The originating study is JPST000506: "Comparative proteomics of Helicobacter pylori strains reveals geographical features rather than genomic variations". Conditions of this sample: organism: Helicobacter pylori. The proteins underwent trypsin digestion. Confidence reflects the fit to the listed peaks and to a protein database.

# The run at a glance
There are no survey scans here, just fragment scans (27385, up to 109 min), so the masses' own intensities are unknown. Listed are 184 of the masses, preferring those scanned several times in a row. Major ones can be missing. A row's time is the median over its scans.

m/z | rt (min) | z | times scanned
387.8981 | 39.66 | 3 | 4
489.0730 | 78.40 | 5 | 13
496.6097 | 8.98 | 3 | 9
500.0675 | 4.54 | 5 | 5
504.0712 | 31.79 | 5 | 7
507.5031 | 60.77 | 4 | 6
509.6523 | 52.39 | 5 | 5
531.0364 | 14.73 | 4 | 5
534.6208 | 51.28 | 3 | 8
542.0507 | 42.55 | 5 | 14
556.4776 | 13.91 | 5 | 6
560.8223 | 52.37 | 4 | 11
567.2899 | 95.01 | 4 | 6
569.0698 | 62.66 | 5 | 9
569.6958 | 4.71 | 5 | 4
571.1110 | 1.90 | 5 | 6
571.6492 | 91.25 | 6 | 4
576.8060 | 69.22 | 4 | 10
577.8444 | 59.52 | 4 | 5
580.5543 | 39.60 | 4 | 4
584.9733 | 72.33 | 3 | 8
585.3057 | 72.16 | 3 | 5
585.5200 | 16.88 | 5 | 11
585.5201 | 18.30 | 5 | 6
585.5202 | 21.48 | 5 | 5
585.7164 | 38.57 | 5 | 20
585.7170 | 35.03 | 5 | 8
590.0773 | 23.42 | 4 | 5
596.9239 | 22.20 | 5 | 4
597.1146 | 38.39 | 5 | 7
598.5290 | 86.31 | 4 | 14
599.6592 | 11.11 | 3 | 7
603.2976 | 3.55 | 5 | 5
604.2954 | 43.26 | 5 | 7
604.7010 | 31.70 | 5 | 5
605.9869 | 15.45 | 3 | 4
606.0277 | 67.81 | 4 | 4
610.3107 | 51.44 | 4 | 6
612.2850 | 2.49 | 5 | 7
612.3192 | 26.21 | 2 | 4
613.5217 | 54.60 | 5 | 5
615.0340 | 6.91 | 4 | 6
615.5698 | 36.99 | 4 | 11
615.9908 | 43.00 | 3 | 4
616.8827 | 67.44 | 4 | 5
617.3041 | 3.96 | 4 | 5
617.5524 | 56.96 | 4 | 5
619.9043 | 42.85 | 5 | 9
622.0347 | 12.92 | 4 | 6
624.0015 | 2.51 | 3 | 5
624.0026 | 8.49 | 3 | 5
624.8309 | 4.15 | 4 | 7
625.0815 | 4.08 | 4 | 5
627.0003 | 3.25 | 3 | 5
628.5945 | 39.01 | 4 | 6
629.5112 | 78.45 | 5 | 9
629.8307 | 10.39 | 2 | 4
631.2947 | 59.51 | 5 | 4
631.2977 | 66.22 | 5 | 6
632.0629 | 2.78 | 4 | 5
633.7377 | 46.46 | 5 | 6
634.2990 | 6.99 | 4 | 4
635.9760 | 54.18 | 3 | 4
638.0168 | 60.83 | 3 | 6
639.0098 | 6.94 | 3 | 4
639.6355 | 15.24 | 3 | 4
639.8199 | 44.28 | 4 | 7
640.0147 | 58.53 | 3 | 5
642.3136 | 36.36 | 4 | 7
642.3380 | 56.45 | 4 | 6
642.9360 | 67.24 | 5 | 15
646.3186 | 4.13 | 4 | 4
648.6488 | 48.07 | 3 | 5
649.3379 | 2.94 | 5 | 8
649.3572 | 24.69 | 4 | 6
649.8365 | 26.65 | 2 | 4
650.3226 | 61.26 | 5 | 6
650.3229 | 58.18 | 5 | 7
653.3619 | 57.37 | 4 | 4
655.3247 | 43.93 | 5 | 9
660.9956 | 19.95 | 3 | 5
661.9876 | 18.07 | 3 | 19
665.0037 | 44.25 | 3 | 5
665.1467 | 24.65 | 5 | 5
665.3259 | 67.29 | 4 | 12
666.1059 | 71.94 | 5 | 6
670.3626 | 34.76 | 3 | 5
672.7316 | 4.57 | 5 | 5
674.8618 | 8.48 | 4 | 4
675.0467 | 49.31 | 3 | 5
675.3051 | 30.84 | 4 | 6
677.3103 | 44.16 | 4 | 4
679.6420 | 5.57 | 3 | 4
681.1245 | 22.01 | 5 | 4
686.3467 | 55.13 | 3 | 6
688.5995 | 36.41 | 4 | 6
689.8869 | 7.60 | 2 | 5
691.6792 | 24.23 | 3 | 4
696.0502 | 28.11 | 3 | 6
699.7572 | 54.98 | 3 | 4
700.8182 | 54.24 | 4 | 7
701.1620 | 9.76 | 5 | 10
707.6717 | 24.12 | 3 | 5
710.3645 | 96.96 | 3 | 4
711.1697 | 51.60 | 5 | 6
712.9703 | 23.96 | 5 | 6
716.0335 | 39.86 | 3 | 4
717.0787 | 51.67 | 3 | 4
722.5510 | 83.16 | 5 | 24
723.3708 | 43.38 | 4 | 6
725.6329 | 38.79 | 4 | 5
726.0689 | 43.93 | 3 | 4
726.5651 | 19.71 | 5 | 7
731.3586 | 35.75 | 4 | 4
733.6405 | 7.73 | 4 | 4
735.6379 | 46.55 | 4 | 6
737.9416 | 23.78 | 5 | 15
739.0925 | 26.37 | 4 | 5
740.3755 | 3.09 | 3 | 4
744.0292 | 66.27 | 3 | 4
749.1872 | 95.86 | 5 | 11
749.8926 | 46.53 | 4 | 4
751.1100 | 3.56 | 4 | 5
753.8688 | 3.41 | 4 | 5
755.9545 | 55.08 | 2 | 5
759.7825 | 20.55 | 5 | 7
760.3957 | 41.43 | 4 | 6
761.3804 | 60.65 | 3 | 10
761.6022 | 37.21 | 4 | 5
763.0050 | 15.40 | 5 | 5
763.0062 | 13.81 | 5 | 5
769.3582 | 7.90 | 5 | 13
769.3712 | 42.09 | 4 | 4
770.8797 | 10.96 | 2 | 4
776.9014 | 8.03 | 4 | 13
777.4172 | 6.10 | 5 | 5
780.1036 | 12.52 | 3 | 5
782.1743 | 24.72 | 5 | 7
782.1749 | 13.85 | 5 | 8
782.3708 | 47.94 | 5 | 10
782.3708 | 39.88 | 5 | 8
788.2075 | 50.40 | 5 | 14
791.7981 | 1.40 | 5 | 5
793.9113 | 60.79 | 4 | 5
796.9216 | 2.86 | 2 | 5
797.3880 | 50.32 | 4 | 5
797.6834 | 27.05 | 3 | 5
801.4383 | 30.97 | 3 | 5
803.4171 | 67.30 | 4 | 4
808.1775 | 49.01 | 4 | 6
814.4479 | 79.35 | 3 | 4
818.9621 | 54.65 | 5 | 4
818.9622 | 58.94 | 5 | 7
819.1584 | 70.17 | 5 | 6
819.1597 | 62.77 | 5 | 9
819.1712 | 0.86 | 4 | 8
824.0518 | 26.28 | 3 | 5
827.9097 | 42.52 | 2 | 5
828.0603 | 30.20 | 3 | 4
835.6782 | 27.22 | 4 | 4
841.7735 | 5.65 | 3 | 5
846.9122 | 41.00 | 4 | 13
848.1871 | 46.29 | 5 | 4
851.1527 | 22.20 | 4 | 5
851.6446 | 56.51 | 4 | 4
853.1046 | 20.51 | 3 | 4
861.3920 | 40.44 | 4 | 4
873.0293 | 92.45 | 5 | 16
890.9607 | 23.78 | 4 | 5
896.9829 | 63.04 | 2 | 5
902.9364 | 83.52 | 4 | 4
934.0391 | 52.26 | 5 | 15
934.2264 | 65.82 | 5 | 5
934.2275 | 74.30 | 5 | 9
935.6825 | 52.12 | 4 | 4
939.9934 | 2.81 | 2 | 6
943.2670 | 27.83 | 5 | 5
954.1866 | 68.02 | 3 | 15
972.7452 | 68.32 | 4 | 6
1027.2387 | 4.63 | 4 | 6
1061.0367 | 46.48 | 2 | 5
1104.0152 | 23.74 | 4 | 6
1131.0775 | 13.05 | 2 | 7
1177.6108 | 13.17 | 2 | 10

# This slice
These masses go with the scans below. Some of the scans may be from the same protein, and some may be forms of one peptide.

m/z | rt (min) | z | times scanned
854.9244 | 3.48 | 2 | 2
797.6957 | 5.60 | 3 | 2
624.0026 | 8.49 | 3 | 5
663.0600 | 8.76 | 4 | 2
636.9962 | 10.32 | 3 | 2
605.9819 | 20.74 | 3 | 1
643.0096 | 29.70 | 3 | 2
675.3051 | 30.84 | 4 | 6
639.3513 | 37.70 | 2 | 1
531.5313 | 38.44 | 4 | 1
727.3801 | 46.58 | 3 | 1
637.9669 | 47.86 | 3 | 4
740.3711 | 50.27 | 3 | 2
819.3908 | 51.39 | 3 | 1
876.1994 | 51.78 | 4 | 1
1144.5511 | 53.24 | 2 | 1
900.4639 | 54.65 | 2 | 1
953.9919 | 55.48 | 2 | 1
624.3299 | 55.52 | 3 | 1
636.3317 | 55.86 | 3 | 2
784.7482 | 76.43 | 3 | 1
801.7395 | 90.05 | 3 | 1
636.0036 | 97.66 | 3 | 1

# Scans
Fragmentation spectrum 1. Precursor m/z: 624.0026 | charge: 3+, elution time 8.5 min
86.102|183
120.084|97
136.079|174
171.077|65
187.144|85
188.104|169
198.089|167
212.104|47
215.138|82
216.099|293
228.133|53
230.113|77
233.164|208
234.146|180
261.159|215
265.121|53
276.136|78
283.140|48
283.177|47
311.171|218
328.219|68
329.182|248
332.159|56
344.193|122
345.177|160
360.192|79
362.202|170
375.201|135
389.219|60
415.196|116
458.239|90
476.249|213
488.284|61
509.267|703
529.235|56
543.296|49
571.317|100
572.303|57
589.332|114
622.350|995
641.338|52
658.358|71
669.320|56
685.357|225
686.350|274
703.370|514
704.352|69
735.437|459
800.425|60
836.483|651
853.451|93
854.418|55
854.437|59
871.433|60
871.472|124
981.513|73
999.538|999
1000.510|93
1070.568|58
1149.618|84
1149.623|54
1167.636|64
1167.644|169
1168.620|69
Candidates, best first:
1. NTIFLNPAYTILFQSK: 0.99
Source protein: Acid--amine ligase YgiC (ygiC, A0AAD1G4H9)
Labelled peaks: 187.144 = internal-TI-CO; 188.104 = a2; 198.089 = b2-H2O; 212.104 = internal-NP; 215.138 = internal-TI; 216.099 = b2; 228.133 = internal-LN; 233.164 = internal-IF-CO; 234.146 = y2; 261.159 = internal-IF; 276.136 = internal-FQ; 283.140 = internal-NPA; 311.171 = b3-H2O; 328.219 = internal-TIL; 329.182 = b3; 332.159 = internal-PAY; 344.193 = y3-H2O; 345.177 = y3-NH3; 362.202 = y3; 375.201 = internal-FLN; 389.219 = internal-LFQ; 458.239 = b4-H2O; 476.249 = b4; 488.284 = internal-IFLN; 509.267 = y4; 571.317 = b5-H2O; 572.303 = b5-NH3; 589.332 = b5; 622.350 = y5; 641.338 = y11^2; 685.357 = b6-H2O; 686.350 = b6-NH3; 703.370 = b6; 735.437 = y6; 800.425 = b7; 836.483 = y7; 853.451 = b8-H2O; 854.437 = b8-NH3; 871.472 = b8; 999.538 = y8; 1070.568 = y9; 1149.623 = y10-H2O; 1167.644 = y10

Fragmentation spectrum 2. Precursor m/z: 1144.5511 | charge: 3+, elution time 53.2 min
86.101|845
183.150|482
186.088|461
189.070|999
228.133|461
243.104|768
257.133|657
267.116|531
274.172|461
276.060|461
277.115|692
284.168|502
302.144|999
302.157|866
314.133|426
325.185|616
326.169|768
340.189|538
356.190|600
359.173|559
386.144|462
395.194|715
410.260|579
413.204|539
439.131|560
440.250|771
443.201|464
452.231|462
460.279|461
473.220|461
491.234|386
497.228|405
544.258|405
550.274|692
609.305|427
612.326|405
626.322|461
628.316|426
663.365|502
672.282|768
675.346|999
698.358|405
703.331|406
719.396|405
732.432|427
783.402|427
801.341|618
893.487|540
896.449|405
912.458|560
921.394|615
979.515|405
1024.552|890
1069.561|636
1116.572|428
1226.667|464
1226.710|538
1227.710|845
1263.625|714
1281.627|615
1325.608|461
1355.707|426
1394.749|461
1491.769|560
Candidates, best first:
1. GMILGQALDC(+57.02)YFENTPLNLEQLTFLHEHK: 0.90
Source protein: Polyprenyl synthetase family protein (C2842_04750, A0AAC8N0N9)
Labelled peaks: 189.070 = b2; 284.168 = y2; 302.157 = b3; 550.274 = y4; 663.365 = y5; 1024.552 = y8; 1263.625 = y10-H2O; 1394.749 = y11; 1491.769 = y12-NH3

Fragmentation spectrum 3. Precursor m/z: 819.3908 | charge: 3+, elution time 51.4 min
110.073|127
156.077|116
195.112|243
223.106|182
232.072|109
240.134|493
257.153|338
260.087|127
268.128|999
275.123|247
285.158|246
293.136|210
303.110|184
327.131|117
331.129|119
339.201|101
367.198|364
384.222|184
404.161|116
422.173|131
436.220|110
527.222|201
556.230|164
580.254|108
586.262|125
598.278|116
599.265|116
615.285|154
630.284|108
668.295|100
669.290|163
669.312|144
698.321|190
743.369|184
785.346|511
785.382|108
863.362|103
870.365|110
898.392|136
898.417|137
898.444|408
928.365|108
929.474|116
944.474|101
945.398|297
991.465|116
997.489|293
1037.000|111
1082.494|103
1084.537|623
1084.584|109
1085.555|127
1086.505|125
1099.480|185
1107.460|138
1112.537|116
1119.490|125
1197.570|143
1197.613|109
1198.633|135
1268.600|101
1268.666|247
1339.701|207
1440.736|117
Candidates, best first:
1. (+57.02)-QVVC(+57.02)AASDGATAALSVISYLEHH: 0.65
Source protein: Thioredoxin reductase (trxB, P56431), if the peptide is right
Labelled peaks: 110.073 = H immonium; 156.077 = y1; 232.072 = internal-C(+57.02)A; 260.087 = internal-SDG; 268.128 = b2-NH3; 275.123 = y2-H2O; 285.158 = b2; 293.136 = y2; 303.110 = internal-C(+57.02)AA; 367.198 = b3-NH3; 384.222 = b3; 404.161 = y3-H2O; 422.173 = y3; 527.222 = b4-NH3; 615.285 = b5; 669.312 = b6-NH3; 698.321 = y5; 785.346 = y6; 870.365 = b8-H2O; 898.444 = y7; 928.365 = b9-NH3; 945.398 = b9; 997.489 = y8; 1037.000 = y20^2; 1084.537 = y9; 1086.505 = y21^2; 1099.480 = b11-H2O; 1197.613 = y10; 1268.666 = y11; 1339.701 = y12; 1440.736 = y13

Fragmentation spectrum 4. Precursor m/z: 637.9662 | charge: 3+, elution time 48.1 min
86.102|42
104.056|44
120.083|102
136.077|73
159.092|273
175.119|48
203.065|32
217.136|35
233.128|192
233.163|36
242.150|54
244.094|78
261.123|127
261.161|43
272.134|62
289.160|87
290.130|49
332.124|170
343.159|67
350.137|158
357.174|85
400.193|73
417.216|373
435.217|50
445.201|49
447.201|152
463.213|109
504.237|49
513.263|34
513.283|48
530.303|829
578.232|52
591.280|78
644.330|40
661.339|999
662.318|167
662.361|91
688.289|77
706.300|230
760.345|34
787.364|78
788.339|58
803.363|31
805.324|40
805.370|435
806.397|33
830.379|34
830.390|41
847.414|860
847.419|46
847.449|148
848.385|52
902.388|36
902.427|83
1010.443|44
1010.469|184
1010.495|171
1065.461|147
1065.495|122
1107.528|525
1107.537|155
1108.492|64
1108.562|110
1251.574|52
Candidates, best first:
1. N(+0.98)SFLQDVPYWMLQNR: 0.99
Source protein: Tumor necrosis factor alpha-inducing protein (BIZ48_02855, A0A024C515)
Labelled peaks: 120.083 = F immonium; 136.077 = Y immonium; 159.092 = W immonium; 175.119 = y1; 203.065 = b2; 233.128 = internal-PY-CO; 233.163 = internal-FL-CO; 242.150 = internal-LQ; 244.094 = internal-QD; 261.123 = internal-PY; 261.161 = internal-FL; 272.134 = y2-NH3; 289.160 = y2; 332.124 = b3-H2O; 343.159 = internal-QDV; 350.137 = b3; 357.174 = internal-LQD; 400.193 = y3-NH3; 417.216 = y3; 445.201 = b4-H2O; 447.201 = internal-PYW; 463.213 = b4; 513.283 = y4-NH3; 530.303 = y4; 591.280 = b5; 644.330 = y5-NH3; 661.339 = y5; 688.289 = b6-H2O; 706.300 = b6; 787.364 = b7-H2O; 788.339 = b7-NH3; 805.370 = b7; 830.390 = y6-NH3; 847.419 = y6; 902.427 = b8; 1010.495 = y7; 1065.495 = b9; 1107.537 = y8; 1251.574 = b10

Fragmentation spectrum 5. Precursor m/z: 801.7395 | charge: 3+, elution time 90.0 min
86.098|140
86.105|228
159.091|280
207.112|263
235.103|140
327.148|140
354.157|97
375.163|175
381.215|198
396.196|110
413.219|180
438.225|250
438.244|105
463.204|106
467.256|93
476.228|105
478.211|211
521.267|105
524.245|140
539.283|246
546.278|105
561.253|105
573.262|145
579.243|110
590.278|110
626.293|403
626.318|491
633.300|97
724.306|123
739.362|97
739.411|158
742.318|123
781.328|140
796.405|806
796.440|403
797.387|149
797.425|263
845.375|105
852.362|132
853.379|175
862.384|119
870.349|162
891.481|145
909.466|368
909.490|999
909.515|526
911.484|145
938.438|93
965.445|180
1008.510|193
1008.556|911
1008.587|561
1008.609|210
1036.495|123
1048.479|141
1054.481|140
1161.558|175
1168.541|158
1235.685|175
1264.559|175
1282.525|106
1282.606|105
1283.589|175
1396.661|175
Candidates, best first:
1. AYWGTYGALANNIVIGLSTGFSK: 0.99
Source protein: Large ribosomal subunit protein uL6 (rplF, P56034)
Labelled peaks: 86.098 = L/I immonium; 159.091 = W immonium; 207.112 = a2; 381.215 = y3; 413.219 = internal-LANN; 478.211 = b4; 521.267 = y5-H2O; 539.283 = y5; 561.253 = b5-H2O; 626.318 = y6; 724.306 = b6-H2O; 739.411 = y7; 742.318 = b6; 781.328 = b7-H2O; 796.405 = y8; 852.362 = b8-H2O; 891.481 = y9-H2O; 909.515 = y9; 965.445 = b9-H2O; 1008.587 = y10; 1036.495 = b10-H2O; 1054.481 = b10; 1168.541 = b11; 1235.685 = y12; 1264.559 = b12-H2O; 1282.606 = b12

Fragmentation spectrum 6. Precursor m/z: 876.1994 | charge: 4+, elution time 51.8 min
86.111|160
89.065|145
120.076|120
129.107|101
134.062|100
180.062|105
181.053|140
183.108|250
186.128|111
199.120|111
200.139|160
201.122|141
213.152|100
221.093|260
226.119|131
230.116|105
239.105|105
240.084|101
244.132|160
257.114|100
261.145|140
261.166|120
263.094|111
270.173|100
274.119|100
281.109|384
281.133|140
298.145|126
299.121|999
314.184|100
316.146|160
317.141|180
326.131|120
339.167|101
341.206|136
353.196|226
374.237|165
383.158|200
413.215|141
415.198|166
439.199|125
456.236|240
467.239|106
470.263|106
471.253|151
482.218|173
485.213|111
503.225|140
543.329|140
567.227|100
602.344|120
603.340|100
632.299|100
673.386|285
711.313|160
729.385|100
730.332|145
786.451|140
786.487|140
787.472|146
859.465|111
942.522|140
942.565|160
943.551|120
Candidates, best first: not identified

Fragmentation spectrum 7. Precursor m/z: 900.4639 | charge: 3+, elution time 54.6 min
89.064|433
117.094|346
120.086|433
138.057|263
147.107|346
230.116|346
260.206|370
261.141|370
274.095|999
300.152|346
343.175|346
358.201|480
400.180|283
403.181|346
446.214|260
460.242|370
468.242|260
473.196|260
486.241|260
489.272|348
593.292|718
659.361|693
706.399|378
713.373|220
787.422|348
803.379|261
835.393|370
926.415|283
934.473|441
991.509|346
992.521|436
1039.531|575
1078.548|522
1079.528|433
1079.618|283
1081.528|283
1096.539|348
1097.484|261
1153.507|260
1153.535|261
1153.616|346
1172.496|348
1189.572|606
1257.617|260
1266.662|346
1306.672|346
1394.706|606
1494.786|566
Candidates, best first:
1. ADFLLDNHLLLEVQSGFQGINDIK: 0.90
Source protein: Non-functional type II restriction endonuclease (NCTC13094_00200, A0A377RKB2)
Labelled peaks: 358.201 = y3-NH3; 400.180 = internal-GIND; 489.272 = y4; 659.361 = y6; 787.422 = y7; 926.415 = b8; 934.473 = y8; 991.509 = y9; 1039.531 = b9; 1078.548 = y10; 1189.572 = y11-NH3; 1394.706 = b12

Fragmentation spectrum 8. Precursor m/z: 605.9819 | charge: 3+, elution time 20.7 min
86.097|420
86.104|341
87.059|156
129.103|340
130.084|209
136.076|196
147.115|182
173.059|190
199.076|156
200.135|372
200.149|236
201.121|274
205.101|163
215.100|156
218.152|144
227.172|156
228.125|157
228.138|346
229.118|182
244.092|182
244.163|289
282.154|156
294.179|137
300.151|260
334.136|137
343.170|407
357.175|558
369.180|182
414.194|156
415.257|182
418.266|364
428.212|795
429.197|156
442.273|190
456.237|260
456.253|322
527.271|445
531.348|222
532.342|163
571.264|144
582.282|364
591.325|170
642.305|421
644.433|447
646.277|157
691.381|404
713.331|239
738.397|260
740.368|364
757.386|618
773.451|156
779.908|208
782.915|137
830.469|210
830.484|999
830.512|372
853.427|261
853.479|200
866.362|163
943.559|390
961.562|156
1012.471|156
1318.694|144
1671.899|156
Candidates, best first:
1. (+57.02)-AVEAVDAC(+57.02)LGEILSLAK: 0.75
Source protein: 2,3-bisphosphoglycerate-independent phosphoglycerate mutase (gpmI, P56196), if the peptide is right
Labelled peaks: 86.097 = L/I immonium; 129.103 = y1-H2O; 130.084 = y1-NH3; 147.115 = y1; 201.121 = y2-NH3; 218.152 = y2; 228.138 = b2; 357.175 = b3; 418.266 = y4; 428.212 = b4; 531.348 = y5; 642.305 = b6; 644.433 = y6; 830.512 = y8

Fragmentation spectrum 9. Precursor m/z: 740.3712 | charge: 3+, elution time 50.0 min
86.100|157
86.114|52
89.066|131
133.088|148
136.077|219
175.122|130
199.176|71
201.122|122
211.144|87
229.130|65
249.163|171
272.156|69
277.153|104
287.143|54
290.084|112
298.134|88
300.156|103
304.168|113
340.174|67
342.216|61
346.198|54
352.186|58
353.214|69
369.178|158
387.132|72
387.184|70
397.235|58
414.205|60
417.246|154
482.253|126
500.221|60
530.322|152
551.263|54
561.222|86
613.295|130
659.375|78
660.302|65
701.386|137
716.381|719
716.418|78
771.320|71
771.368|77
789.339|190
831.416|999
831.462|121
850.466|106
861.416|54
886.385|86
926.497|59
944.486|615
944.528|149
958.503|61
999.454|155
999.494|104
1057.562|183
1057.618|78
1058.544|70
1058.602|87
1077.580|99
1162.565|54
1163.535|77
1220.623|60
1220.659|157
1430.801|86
Candidates, best first:
1. EVSALC(+57.02)EPLYLIDGELLER: 0.50
2. EVSAIC(+57.02)EPLYLIDGELLER: 0.50
Leucine and isoleucine cannot be told apart here.
Source protein: 4-hydroxythreonine-4-phosphate dehydrogenase (pdxA, A0ABD7CET5)
Labelled peaks for the first candidate: 136.077 = Y immonium; 175.122 = y1; 201.122 = a2; 211.144 = internal-PL; 277.153 = internal-LY; 298.134 = b3-H2O; 300.156 = internal-GEL; 304.168 = y2; 369.178 = b4-H2O; 387.132 = internal-C(+57.02)EP; 387.184 = b4; 417.246 = y3; 482.253 = b5-H2O; 500.221 = internal-LC(+57.02)EP; 530.322 = y4; 659.375 = y5; 660.302 = b6; 716.381 = y6; 771.320 = b7-H2O; 789.339 = b7; 831.416 = y7; 886.385 = b8; 926.497 = y8-H2O; 944.486 = y8; 999.494 = b9; 1162.565 = b10; 1220.659 = y10; 1430.801 = y12

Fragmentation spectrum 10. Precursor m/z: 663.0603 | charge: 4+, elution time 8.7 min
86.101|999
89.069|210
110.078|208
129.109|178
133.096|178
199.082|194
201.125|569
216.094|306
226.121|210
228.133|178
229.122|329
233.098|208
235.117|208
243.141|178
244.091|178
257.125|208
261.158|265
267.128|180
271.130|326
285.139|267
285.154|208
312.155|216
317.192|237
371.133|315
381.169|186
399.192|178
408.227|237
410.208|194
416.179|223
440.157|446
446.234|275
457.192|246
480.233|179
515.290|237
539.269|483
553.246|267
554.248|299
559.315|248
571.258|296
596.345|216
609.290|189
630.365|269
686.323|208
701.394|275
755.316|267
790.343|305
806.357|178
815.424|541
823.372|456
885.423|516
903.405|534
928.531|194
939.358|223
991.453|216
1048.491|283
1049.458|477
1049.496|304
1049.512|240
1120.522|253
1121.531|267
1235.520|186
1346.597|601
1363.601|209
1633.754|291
Candidates, best first:
1. EMQSLSNILNGVQDAPEHFMFNK: 0.90
Source protein: Biopolymer transporter (exbB2, A0A1A9H7V2)
Labelled peaks: 233.098 = a2; 261.158 = y2; 408.227 = y3; 416.179 = internal-HFM; 539.269 = y4; 571.258 = b5-H2O; 609.290 = y10-H2O^2; 790.343 = b7; 806.357 = y6-NH3; 885.423 = b8-H2O; 1049.496 = y8; 1120.522 = y9; 1121.531 = b20^2; 1346.597 = y11-NH3; 1363.601 = y11; 1633.754 = y14

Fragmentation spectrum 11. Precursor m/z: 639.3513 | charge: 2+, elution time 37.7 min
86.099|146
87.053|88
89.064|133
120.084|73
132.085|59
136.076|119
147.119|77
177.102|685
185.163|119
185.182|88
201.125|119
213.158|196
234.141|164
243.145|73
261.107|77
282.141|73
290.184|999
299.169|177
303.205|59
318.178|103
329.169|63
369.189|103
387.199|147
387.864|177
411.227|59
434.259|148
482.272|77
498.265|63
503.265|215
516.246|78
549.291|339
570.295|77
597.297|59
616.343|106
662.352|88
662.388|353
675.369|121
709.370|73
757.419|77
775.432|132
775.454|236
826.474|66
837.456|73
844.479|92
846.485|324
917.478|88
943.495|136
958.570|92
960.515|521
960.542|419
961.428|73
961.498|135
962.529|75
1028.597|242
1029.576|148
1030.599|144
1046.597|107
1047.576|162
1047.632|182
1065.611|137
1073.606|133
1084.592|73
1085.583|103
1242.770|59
Candidates, best first:
1. (+57.02)-FLNAILDSLSK: 0.80
Source protein: Transcription antitermination protein NusB (nusB, O24853), if the peptide is right
Labelled peaks: 86.099 = L/I immonium; 120.084 = F immonium; 177.102 = a1; 234.141 = y2; 290.184 = a2; 299.169 = internal-LNA; 318.178 = b2; 434.259 = y4; 503.265 = b4; 549.291 = y5; 616.343 = b5; 775.454 = y7; 846.485 = y8; 943.495 = y9-NH3; 960.542 = y9; 1073.606 = y10

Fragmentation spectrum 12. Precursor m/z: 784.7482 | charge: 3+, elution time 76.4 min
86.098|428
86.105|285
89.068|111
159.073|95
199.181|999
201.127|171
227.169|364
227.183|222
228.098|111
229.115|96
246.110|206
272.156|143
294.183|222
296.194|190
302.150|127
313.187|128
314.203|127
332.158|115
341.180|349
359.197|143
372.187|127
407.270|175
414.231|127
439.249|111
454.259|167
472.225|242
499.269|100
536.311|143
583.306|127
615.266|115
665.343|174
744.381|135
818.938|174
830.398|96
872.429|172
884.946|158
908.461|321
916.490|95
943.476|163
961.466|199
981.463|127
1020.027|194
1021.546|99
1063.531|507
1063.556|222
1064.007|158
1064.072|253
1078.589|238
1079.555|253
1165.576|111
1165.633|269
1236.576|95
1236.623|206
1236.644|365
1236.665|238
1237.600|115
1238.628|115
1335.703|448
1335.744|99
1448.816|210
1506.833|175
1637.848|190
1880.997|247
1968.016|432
Candidates, best first:
1. LISASLMMGLVASGIKDEELFK: 0.99
Source protein: a variant or close relative of Polyprenyl synthetase family protein (C2842_04750, A0AAC8N0N9)
Labelled peaks: 86.098 = L/I immonium; 199.181 = a2; 228.098 = internal-SAS-H2O; 246.110 = internal-SAS; 294.183 = y2; 296.194 = b3-H2O; 314.203 = b3; 407.270 = y3; 454.259 = b5-H2O; 536.311 = y4; 583.306 = y10^2; 665.343 = y5; 818.938 = y15^2; 908.461 = y7; 1020.027 = y19^2; 1021.546 = y8; 1063.556 = y20^2; 1078.589 = y9; 1165.633 = y10; 1236.644 = y11; 1335.703 = y12; 1448.816 = y13; 1880.997 = y17; 1968.016 = y18

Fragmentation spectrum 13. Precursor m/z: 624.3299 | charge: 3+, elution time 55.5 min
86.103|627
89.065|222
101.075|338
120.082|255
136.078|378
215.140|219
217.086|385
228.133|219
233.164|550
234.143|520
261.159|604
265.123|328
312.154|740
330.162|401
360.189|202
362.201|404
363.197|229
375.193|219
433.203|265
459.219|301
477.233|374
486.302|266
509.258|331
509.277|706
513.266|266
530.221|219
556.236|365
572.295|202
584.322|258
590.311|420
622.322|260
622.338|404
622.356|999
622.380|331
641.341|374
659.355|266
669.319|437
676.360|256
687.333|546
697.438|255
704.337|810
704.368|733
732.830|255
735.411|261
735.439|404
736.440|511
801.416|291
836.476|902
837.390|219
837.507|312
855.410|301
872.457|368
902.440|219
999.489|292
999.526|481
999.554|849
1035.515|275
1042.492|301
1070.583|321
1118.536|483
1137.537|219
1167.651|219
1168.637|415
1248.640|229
Relative to scan 1, this peptide measures about 0.98 Da heavier. Recurring here: that scan's y4, y5, y6, y7, y8, y9, y10 and y11^2. Moved by the same mass: that scan's b2 to 217.086, b3 to 330.162, b4 to 477.233, b5 to 590.311, b6 to 704.368.
Candidates, best first:
1. N(+0.98)TIFLNPAYTILFQSK: 0.98
Source protein: Acid--amine ligase YgiC (ygiC, A0AAD1G4H9)
Labelled peaks: 120.082 = F immonium; 136.078 = Y immonium; 215.140 = internal-TI; 217.086 = b2; 228.133 = internal-LN; 233.164 = internal-IF-CO; 234.143 = y2; 261.159 = internal-IF; 312.154 = b3-H2O; 330.162 = b3; 362.201 = y3; 459.219 = b4-H2O; 477.233 = b4; 509.277 = y4; 584.322 = y10^2; 590.311 = b5; 622.356 = y5; 641.341 = y11^2; 687.333 = b6-NH3; 704.368 = b6; 735.439 = y6; 801.416 = b7; 836.476 = y7; 855.410 = b8-NH3; 872.457 = b8; 999.554 = y8; 1035.515 = b9; 1070.583 = y9; 1118.536 = b10-H2O; 1167.651 = y10

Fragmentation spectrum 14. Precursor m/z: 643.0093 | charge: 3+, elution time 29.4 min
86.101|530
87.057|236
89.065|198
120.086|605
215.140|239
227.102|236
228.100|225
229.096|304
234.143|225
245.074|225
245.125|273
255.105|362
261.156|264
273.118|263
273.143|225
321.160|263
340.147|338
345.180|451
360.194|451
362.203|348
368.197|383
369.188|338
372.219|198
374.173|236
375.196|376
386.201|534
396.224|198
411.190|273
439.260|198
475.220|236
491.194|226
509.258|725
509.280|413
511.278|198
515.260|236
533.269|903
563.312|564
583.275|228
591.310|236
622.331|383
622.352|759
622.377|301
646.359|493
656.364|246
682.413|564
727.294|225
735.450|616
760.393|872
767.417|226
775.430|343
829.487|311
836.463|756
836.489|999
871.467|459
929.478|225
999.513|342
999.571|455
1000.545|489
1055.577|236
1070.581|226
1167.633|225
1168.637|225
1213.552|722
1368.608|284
Relative to scan 1, the neutral mass is about 57.02 Da heavier. The peaks in common include scan 1's y2, y3, y5, y6, y7, y9 and y10. Shifted by that mass: scan 1's b2 to 273.118, b3 to 386.201, b4 to 533.269, b5 to 646.359, b6 to 760.393.
Candidates, best first:
1. (+57.02)-NTIFLNPAYTILFQSK: 0.70
Source protein: Acid--amine ligase YgiC (ygiC, A0AAD1G4H9), if the peptide is right
Labelled peaks: 234.143 = y2; 245.125 = a2; 255.105 = b2-H2O; 273.118 = b2; 345.180 = y3-NH3; 362.203 = y3; 368.197 = b3-H2O; 386.201 = b3; 396.224 = internal-LNPA; 515.260 = b4-H2O; 533.269 = b4; 622.352 = y5; 646.359 = b5; 735.450 = y6; 760.393 = b6; 836.489 = y7; 1070.581 = y9; 1167.633 = y10; 1168.637 = y10 M+1

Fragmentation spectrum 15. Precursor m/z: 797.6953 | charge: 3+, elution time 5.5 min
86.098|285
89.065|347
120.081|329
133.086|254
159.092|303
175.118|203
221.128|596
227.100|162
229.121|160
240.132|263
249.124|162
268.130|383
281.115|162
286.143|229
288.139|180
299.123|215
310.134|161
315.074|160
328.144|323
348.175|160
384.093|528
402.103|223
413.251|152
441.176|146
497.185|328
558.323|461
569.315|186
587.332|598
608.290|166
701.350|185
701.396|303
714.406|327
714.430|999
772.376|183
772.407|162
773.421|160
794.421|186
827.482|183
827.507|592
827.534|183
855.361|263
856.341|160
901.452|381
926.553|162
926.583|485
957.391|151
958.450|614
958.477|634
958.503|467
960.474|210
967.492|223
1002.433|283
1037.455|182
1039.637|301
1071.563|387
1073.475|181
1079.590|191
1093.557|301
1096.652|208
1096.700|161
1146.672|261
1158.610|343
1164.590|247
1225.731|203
Candidates, best first:
1. TFWTDGFFAC(+57.02)SIGEANPETIK: 0.99
Source protein: Putative transposase OrfA (ATCC43526_ICEHptfs3_25, A0A060D0F0)
Labelled peaks: 86.098 = L/I immonium; 120.081 = F immonium; 159.092 = W immonium; 221.128 = a2; 249.124 = b2; 587.332 = y5; 701.396 = y6; 772.407 = y7; 855.361 = b7; 901.452 = y8; 958.477 = y9; 1002.433 = b8; 1071.563 = y10; 1073.475 = b9; 1158.610 = y11

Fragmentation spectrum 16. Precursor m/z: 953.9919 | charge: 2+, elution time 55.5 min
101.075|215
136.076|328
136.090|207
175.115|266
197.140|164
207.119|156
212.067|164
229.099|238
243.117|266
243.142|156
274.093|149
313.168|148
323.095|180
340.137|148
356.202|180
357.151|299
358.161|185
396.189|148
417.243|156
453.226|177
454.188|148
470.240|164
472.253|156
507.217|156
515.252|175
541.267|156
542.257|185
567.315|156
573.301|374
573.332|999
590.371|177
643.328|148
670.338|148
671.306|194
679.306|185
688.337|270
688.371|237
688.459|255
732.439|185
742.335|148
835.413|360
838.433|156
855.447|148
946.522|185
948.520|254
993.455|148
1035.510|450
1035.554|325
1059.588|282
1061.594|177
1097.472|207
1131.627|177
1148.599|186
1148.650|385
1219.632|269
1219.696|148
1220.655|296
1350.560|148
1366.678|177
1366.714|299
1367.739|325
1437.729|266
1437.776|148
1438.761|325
Candidates, best first:
1. NNQLAFALSLFN(+0.98)GVLER: 0.99
Source protein: a variant or close relative of Transcription antitermination protein NusB (nusB, O24853)
Labelled peaks: 212.067 = b2-NH3; 357.151 = b3; 417.243 = y3; 470.240 = b4; 541.267 = b5; 573.332 = y5; 670.338 = b6-H2O; 671.306 = b6-NH3; 688.337 = b6; 688.371 = y6; 855.447 = b8-NH3; 948.520 = y8; 1035.554 = y9; 1148.650 = y10; 1219.632 = b11; 1366.714 = y12; 1437.776 = y13

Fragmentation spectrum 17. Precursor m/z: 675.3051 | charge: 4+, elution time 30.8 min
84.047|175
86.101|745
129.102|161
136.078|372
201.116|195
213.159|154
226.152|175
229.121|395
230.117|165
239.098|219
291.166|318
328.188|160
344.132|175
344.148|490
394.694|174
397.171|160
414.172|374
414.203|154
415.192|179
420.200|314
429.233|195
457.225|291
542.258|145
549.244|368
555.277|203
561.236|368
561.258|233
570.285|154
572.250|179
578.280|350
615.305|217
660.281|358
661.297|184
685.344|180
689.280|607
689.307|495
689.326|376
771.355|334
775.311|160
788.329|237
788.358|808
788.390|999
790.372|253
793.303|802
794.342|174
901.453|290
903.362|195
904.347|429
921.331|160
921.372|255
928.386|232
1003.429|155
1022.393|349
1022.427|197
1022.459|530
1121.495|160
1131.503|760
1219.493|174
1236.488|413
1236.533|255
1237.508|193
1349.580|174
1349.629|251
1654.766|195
Candidates, best first: not identified

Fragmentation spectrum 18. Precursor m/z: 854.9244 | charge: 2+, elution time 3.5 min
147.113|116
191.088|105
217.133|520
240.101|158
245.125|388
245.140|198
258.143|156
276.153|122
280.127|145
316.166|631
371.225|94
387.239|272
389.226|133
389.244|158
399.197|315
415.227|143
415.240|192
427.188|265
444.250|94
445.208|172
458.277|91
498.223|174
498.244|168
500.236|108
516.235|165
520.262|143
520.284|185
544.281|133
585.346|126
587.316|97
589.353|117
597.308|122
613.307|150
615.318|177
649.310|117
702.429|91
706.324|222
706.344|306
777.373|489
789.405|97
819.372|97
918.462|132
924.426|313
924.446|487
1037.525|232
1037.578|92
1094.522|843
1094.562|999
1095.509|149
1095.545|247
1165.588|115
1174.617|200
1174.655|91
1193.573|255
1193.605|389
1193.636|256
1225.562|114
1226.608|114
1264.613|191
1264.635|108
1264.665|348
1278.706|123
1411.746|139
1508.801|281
Candidates, best first:
1. EAPFAVGLFAGEMLEK: 0.99
Source protein: Phosphate acetyltransferase (pta, A0ABD7CFD5)
Labelled peaks: 147.113 = y1; 258.143 = y2-H2O; 276.153 = y2; 280.127 = b3-H2O; 316.166 = internal-APF; 371.225 = y3-H2O; 389.244 = y3; 445.208 = b4; 498.244 = b5-H2O; 520.284 = y4; 587.316 = a6; 597.308 = y11^2; 615.318 = b6; 649.310 = y5; 706.344 = y6; 777.373 = y7; 924.446 = y8; 1037.525 = y9; 1094.562 = y10; 1193.636 = y11; 1264.665 = y12; 1411.746 = y13; 1508.801 = y14

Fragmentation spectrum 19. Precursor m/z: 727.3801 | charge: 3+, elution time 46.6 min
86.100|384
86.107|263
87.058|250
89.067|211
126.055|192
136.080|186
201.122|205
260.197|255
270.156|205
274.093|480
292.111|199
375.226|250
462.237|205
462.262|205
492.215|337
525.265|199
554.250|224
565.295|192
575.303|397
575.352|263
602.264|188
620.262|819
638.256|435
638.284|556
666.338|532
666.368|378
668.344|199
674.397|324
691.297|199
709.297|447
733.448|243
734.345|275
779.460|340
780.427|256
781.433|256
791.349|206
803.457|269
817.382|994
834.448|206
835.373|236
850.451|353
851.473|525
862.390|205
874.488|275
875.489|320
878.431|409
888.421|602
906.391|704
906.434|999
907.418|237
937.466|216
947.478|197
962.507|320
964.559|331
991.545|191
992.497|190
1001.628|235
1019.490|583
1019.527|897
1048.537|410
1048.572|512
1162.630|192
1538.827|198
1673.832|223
Candidates, best first:
1. (+57.02)-RYDELTALLSSAEVISDIK: 0.60
2. RYD(+57.02)ELTALLSSAEVISDIK: 0.10
These differ only in where the modification sits.
Source protein: a variant or close relative of Peptide chain release factor 1 (prfA, P55998), if the peptide is right
Labelled peaks for the first candidate: 260.197 = y2; 375.226 = y3; 462.262 = y4; 492.215 = b3; 674.397 = y6; 734.345 = b5; 803.457 = y7; 817.382 = b6-H2O; 874.488 = y8; 888.421 = b7-H2O; 906.434 = b7; 1019.527 = b8; 1048.537 = y10

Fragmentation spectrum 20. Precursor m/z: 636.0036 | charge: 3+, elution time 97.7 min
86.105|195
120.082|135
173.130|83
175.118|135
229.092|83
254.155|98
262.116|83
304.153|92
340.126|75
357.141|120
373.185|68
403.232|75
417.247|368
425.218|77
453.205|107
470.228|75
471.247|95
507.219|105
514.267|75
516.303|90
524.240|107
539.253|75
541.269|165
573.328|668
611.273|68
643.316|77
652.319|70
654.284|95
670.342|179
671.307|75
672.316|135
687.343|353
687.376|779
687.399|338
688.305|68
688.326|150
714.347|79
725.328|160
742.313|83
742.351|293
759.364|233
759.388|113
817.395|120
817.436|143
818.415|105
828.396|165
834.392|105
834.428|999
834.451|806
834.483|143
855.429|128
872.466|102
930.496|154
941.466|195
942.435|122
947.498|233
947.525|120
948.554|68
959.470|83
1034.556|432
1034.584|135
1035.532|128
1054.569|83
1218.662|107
Relative to scan 16, this peptide measures about 0.98 Da lighter. Recurring here: scan 16's b4, b5, y3 and y5. Shifted by that mass: scan 16's y6 to 687.376, y8 to 947.525, y9 to 1034.556.
Candidates, best first:
1. NNQLAFALSLFNGVLER: 0.99
Source protein: a variant or close relative of Transcription antitermination protein NusB (nusB, O24853)
Labelled peaks: 120.082 = F immonium; 175.118 = y1; 229.092 = b2; 262.116 = internal-FN; 340.126 = b3-NH3; 403.232 = internal-LAFA; 417.247 = y3; 453.205 = b4-NH3; 470.228 = b4; 524.240 = b5-NH3; 541.269 = b5; 573.328 = y5; 670.342 = b6-H2O; 671.307 = b6-NH3; 687.376 = y6; 742.351 = b7-NH3; 759.388 = b7; 817.436 = y7-NH3; 834.451 = y7; 855.429 = b8-NH3; 872.466 = b8; 930.496 = y8-NH3; 941.466 = b9-H2O; 947.525 = y8; 1034.556 = y9; 1054.569 = b10-H2O; 1218.662 = y11

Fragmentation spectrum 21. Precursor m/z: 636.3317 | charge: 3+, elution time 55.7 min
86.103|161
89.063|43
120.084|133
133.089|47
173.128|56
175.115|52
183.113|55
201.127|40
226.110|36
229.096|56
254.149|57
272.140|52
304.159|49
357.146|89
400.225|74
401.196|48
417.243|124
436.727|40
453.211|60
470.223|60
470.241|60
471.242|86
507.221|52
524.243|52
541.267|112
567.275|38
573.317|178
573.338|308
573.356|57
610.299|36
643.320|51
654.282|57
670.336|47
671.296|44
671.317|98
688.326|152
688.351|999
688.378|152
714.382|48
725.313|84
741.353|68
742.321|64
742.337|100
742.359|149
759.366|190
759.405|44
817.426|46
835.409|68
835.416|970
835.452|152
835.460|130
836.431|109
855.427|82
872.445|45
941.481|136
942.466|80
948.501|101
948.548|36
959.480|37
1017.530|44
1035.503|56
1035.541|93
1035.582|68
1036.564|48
The same neutral mass as scan 16, in a different charge state and at about the same time. The peaks in common include scan 16's b3, b4, b5, b6, y3, y5, y8 and y9.
Candidates, best first:
1. NNQLAFALSLFN(+0.98)GVLER: 0.99
Source protein: a variant or close relative of Transcription antitermination protein NusB (nusB, O24853)
Labelled peaks: 120.084 = F immonium; 175.115 = y1; 229.096 = b2; 304.159 = y2; 357.146 = b3; 400.225 = y3-NH3; 417.243 = y3; 453.211 = b4-NH3; 470.241 = b4; 524.243 = b5-NH3; 541.267 = b5; 573.338 = y5; 670.336 = b6-H2O; 671.317 = b6-NH3; 688.351 = b6; 741.353 = b7-H2O; 742.359 = b7-NH3; 759.366 = b7; 817.426 = y7-H2O; 835.416 = y7; 855.427 = b8-NH3; 872.445 = b8; 941.481 = b9-H2O; 942.466 = b9-NH3; 948.501 = y8; 959.480 = b9; 1017.530 = y9-H2O; 1035.541 = y9

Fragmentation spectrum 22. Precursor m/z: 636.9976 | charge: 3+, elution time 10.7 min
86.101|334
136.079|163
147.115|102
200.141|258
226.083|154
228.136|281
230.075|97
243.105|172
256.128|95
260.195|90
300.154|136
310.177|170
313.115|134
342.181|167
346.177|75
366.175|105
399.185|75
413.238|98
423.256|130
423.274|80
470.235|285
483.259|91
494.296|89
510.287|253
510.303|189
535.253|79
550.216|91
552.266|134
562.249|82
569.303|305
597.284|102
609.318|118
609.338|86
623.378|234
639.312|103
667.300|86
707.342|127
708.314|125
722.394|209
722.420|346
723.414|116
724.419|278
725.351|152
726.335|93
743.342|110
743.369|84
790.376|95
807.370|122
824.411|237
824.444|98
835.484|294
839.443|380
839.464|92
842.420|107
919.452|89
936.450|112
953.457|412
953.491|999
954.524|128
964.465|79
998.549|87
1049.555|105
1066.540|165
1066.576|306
Candidates, best first:
1. NLNQVSSVINDTISYLK isolated at M+1: 0.90
Source protein: Outer membrane protein (F7218_00640, A0A7K1NYW6)
Labelled peaks: 147.115 = y1; 200.141 = a2; 228.136 = b2; 230.075 = internal-ND; 260.195 = y2; 342.181 = b3; 423.256 = y3; 470.235 = b4; 510.287 = y4; 569.303 = b5; 623.378 = y5; 639.312 = b6-NH3; 724.419 = y6; 725.351 = b7-H2O; 726.335 = b7-NH3; 743.369 = b7; 824.411 = b8-H2O; 839.443 = y7; 842.420 = b8; 936.450 = y8-NH3; 953.491 = y8; 1049.555 = y9-NH3; 1066.576 = y9

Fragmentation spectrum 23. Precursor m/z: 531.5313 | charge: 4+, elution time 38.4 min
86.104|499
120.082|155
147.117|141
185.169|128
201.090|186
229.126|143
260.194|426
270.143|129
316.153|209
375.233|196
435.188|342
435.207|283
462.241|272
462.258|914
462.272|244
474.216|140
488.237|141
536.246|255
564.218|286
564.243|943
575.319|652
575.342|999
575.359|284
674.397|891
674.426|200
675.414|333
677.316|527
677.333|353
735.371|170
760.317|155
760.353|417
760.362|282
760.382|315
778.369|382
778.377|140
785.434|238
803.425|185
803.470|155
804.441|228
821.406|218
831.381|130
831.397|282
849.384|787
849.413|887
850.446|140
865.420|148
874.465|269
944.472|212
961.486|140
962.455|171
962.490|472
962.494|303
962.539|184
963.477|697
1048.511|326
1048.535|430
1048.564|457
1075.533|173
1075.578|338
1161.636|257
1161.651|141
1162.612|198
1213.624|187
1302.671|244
Candidates, best first:
1. RYDELTALLSSAEVISDIK: 0.99
Source protein: a variant or close relative of Peptide chain release factor 1 (prfA, P55998)
Labelled peaks: 201.090 = internal-AE; 260.194 = y2; 316.153 = internal-ISD; 435.207 = b3; 462.258 = y4; 536.246 = a4; 564.243 = b4; 575.342 = y5; 674.397 = y6; 677.333 = b5; 760.362 = b6-H2O; 778.377 = b6; 785.434 = y7-H2O; 831.397 = b7-H2O; 849.413 = b7; 944.472 = b8-H2O; 962.494 = b8; 1048.564 = y10; 1075.578 = b9; 1161.636 = y11; 1162.612 = b10; 1302.671 = b12-H2O

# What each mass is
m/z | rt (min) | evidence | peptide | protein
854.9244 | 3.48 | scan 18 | EAPFAVGLFAGEMLEK | pta
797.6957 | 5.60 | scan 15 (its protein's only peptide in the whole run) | TFWTDGFFAC(+57.02)SIGEANPETIK | Putative transposase OrfA (A0A060D0F0) (rests on one peptide)
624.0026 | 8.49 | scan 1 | NTIFLNPAYTILFQSK | ygiC
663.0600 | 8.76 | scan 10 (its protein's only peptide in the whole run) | EMQSLSNILNGVQDAPEHFMFNK | exbB2 (rests on one peptide)
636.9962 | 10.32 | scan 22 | NLNQVSSVINDTISYLK isolated at M+1 | Outer membrane protein (A0A7K1NYW6)
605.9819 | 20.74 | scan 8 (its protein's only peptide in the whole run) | (+57.02)-AVEAVDAC(+57.02)LGEILSLAK (uncertain) | gpmI, if the peptide is right (rests on one peptide)
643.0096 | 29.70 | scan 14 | (+57.02)-NTIFLNPAYTILFQSK (uncertain) | ygiC, if the peptide is right
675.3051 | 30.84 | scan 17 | unlabelled | -
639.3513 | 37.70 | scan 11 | (+57.02)-FLNAILDSLSK (uncertain) | nusB, if the peptide is right
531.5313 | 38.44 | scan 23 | RYDELTALLSSAEVISDIK | a variant or close relative of prfA
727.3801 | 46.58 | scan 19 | (+57.02)-RYDELTALLSSAEVISDIK (uncertain) | a variant or close relative of prfA, if the peptide is right
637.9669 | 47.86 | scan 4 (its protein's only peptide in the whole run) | N(+0.98)SFLQDVPYWMLQNR | Tumor necrosis factor alpha-inducing protein (A0A024C515) (rests on one peptide)
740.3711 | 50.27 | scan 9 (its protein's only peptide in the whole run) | EVSALC(+57.02)EPLYLIDGELLER (I or L uncertain) | pdxA (rests on one peptide)
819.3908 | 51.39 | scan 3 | (+57.02)-QVVC(+57.02)AASDGATAALSVISYLEHH (uncertain) | trxB, if the peptide is right
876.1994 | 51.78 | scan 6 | unlabelled | -
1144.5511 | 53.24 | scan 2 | GMILGQALDC(+57.02)YFENTPLNLEQLTFLHEHK | Polyprenyl synthetase family protein (A0AAC8N0N9)
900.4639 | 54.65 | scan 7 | ADFLLDNHLLLEVQSGFQGINDIK | Non-functional type II restriction endonuclease (A0A377RKB2)
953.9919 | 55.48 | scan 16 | NNQLAFALSLFN(+0.98)GVLER | a variant or close relative of nusB
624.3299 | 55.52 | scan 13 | N(+0.98)TIFLNPAYTILFQSK | ygiC
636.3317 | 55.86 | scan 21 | NNQLAFALSLFN(+0.98)GVLER | a variant or close relative of nusB
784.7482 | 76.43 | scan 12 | LISASLMMGLVASGIKDEELFK | a variant or close relative of Polyprenyl synthetase family protein (A0AAC8N0N9)
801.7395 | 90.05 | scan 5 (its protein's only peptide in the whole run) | AYWGTYGALANNIVIGLSTGFSK | rplF (rests on one peptide)
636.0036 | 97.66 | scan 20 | NNQLAFALSLFNGVLER | a variant or close relative of nusB

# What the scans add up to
- Scans 2 and 12: 2 peptides of Polyprenyl synthetase family protein (C2842_04750, A0AAC8N0N9) or of its close relatives.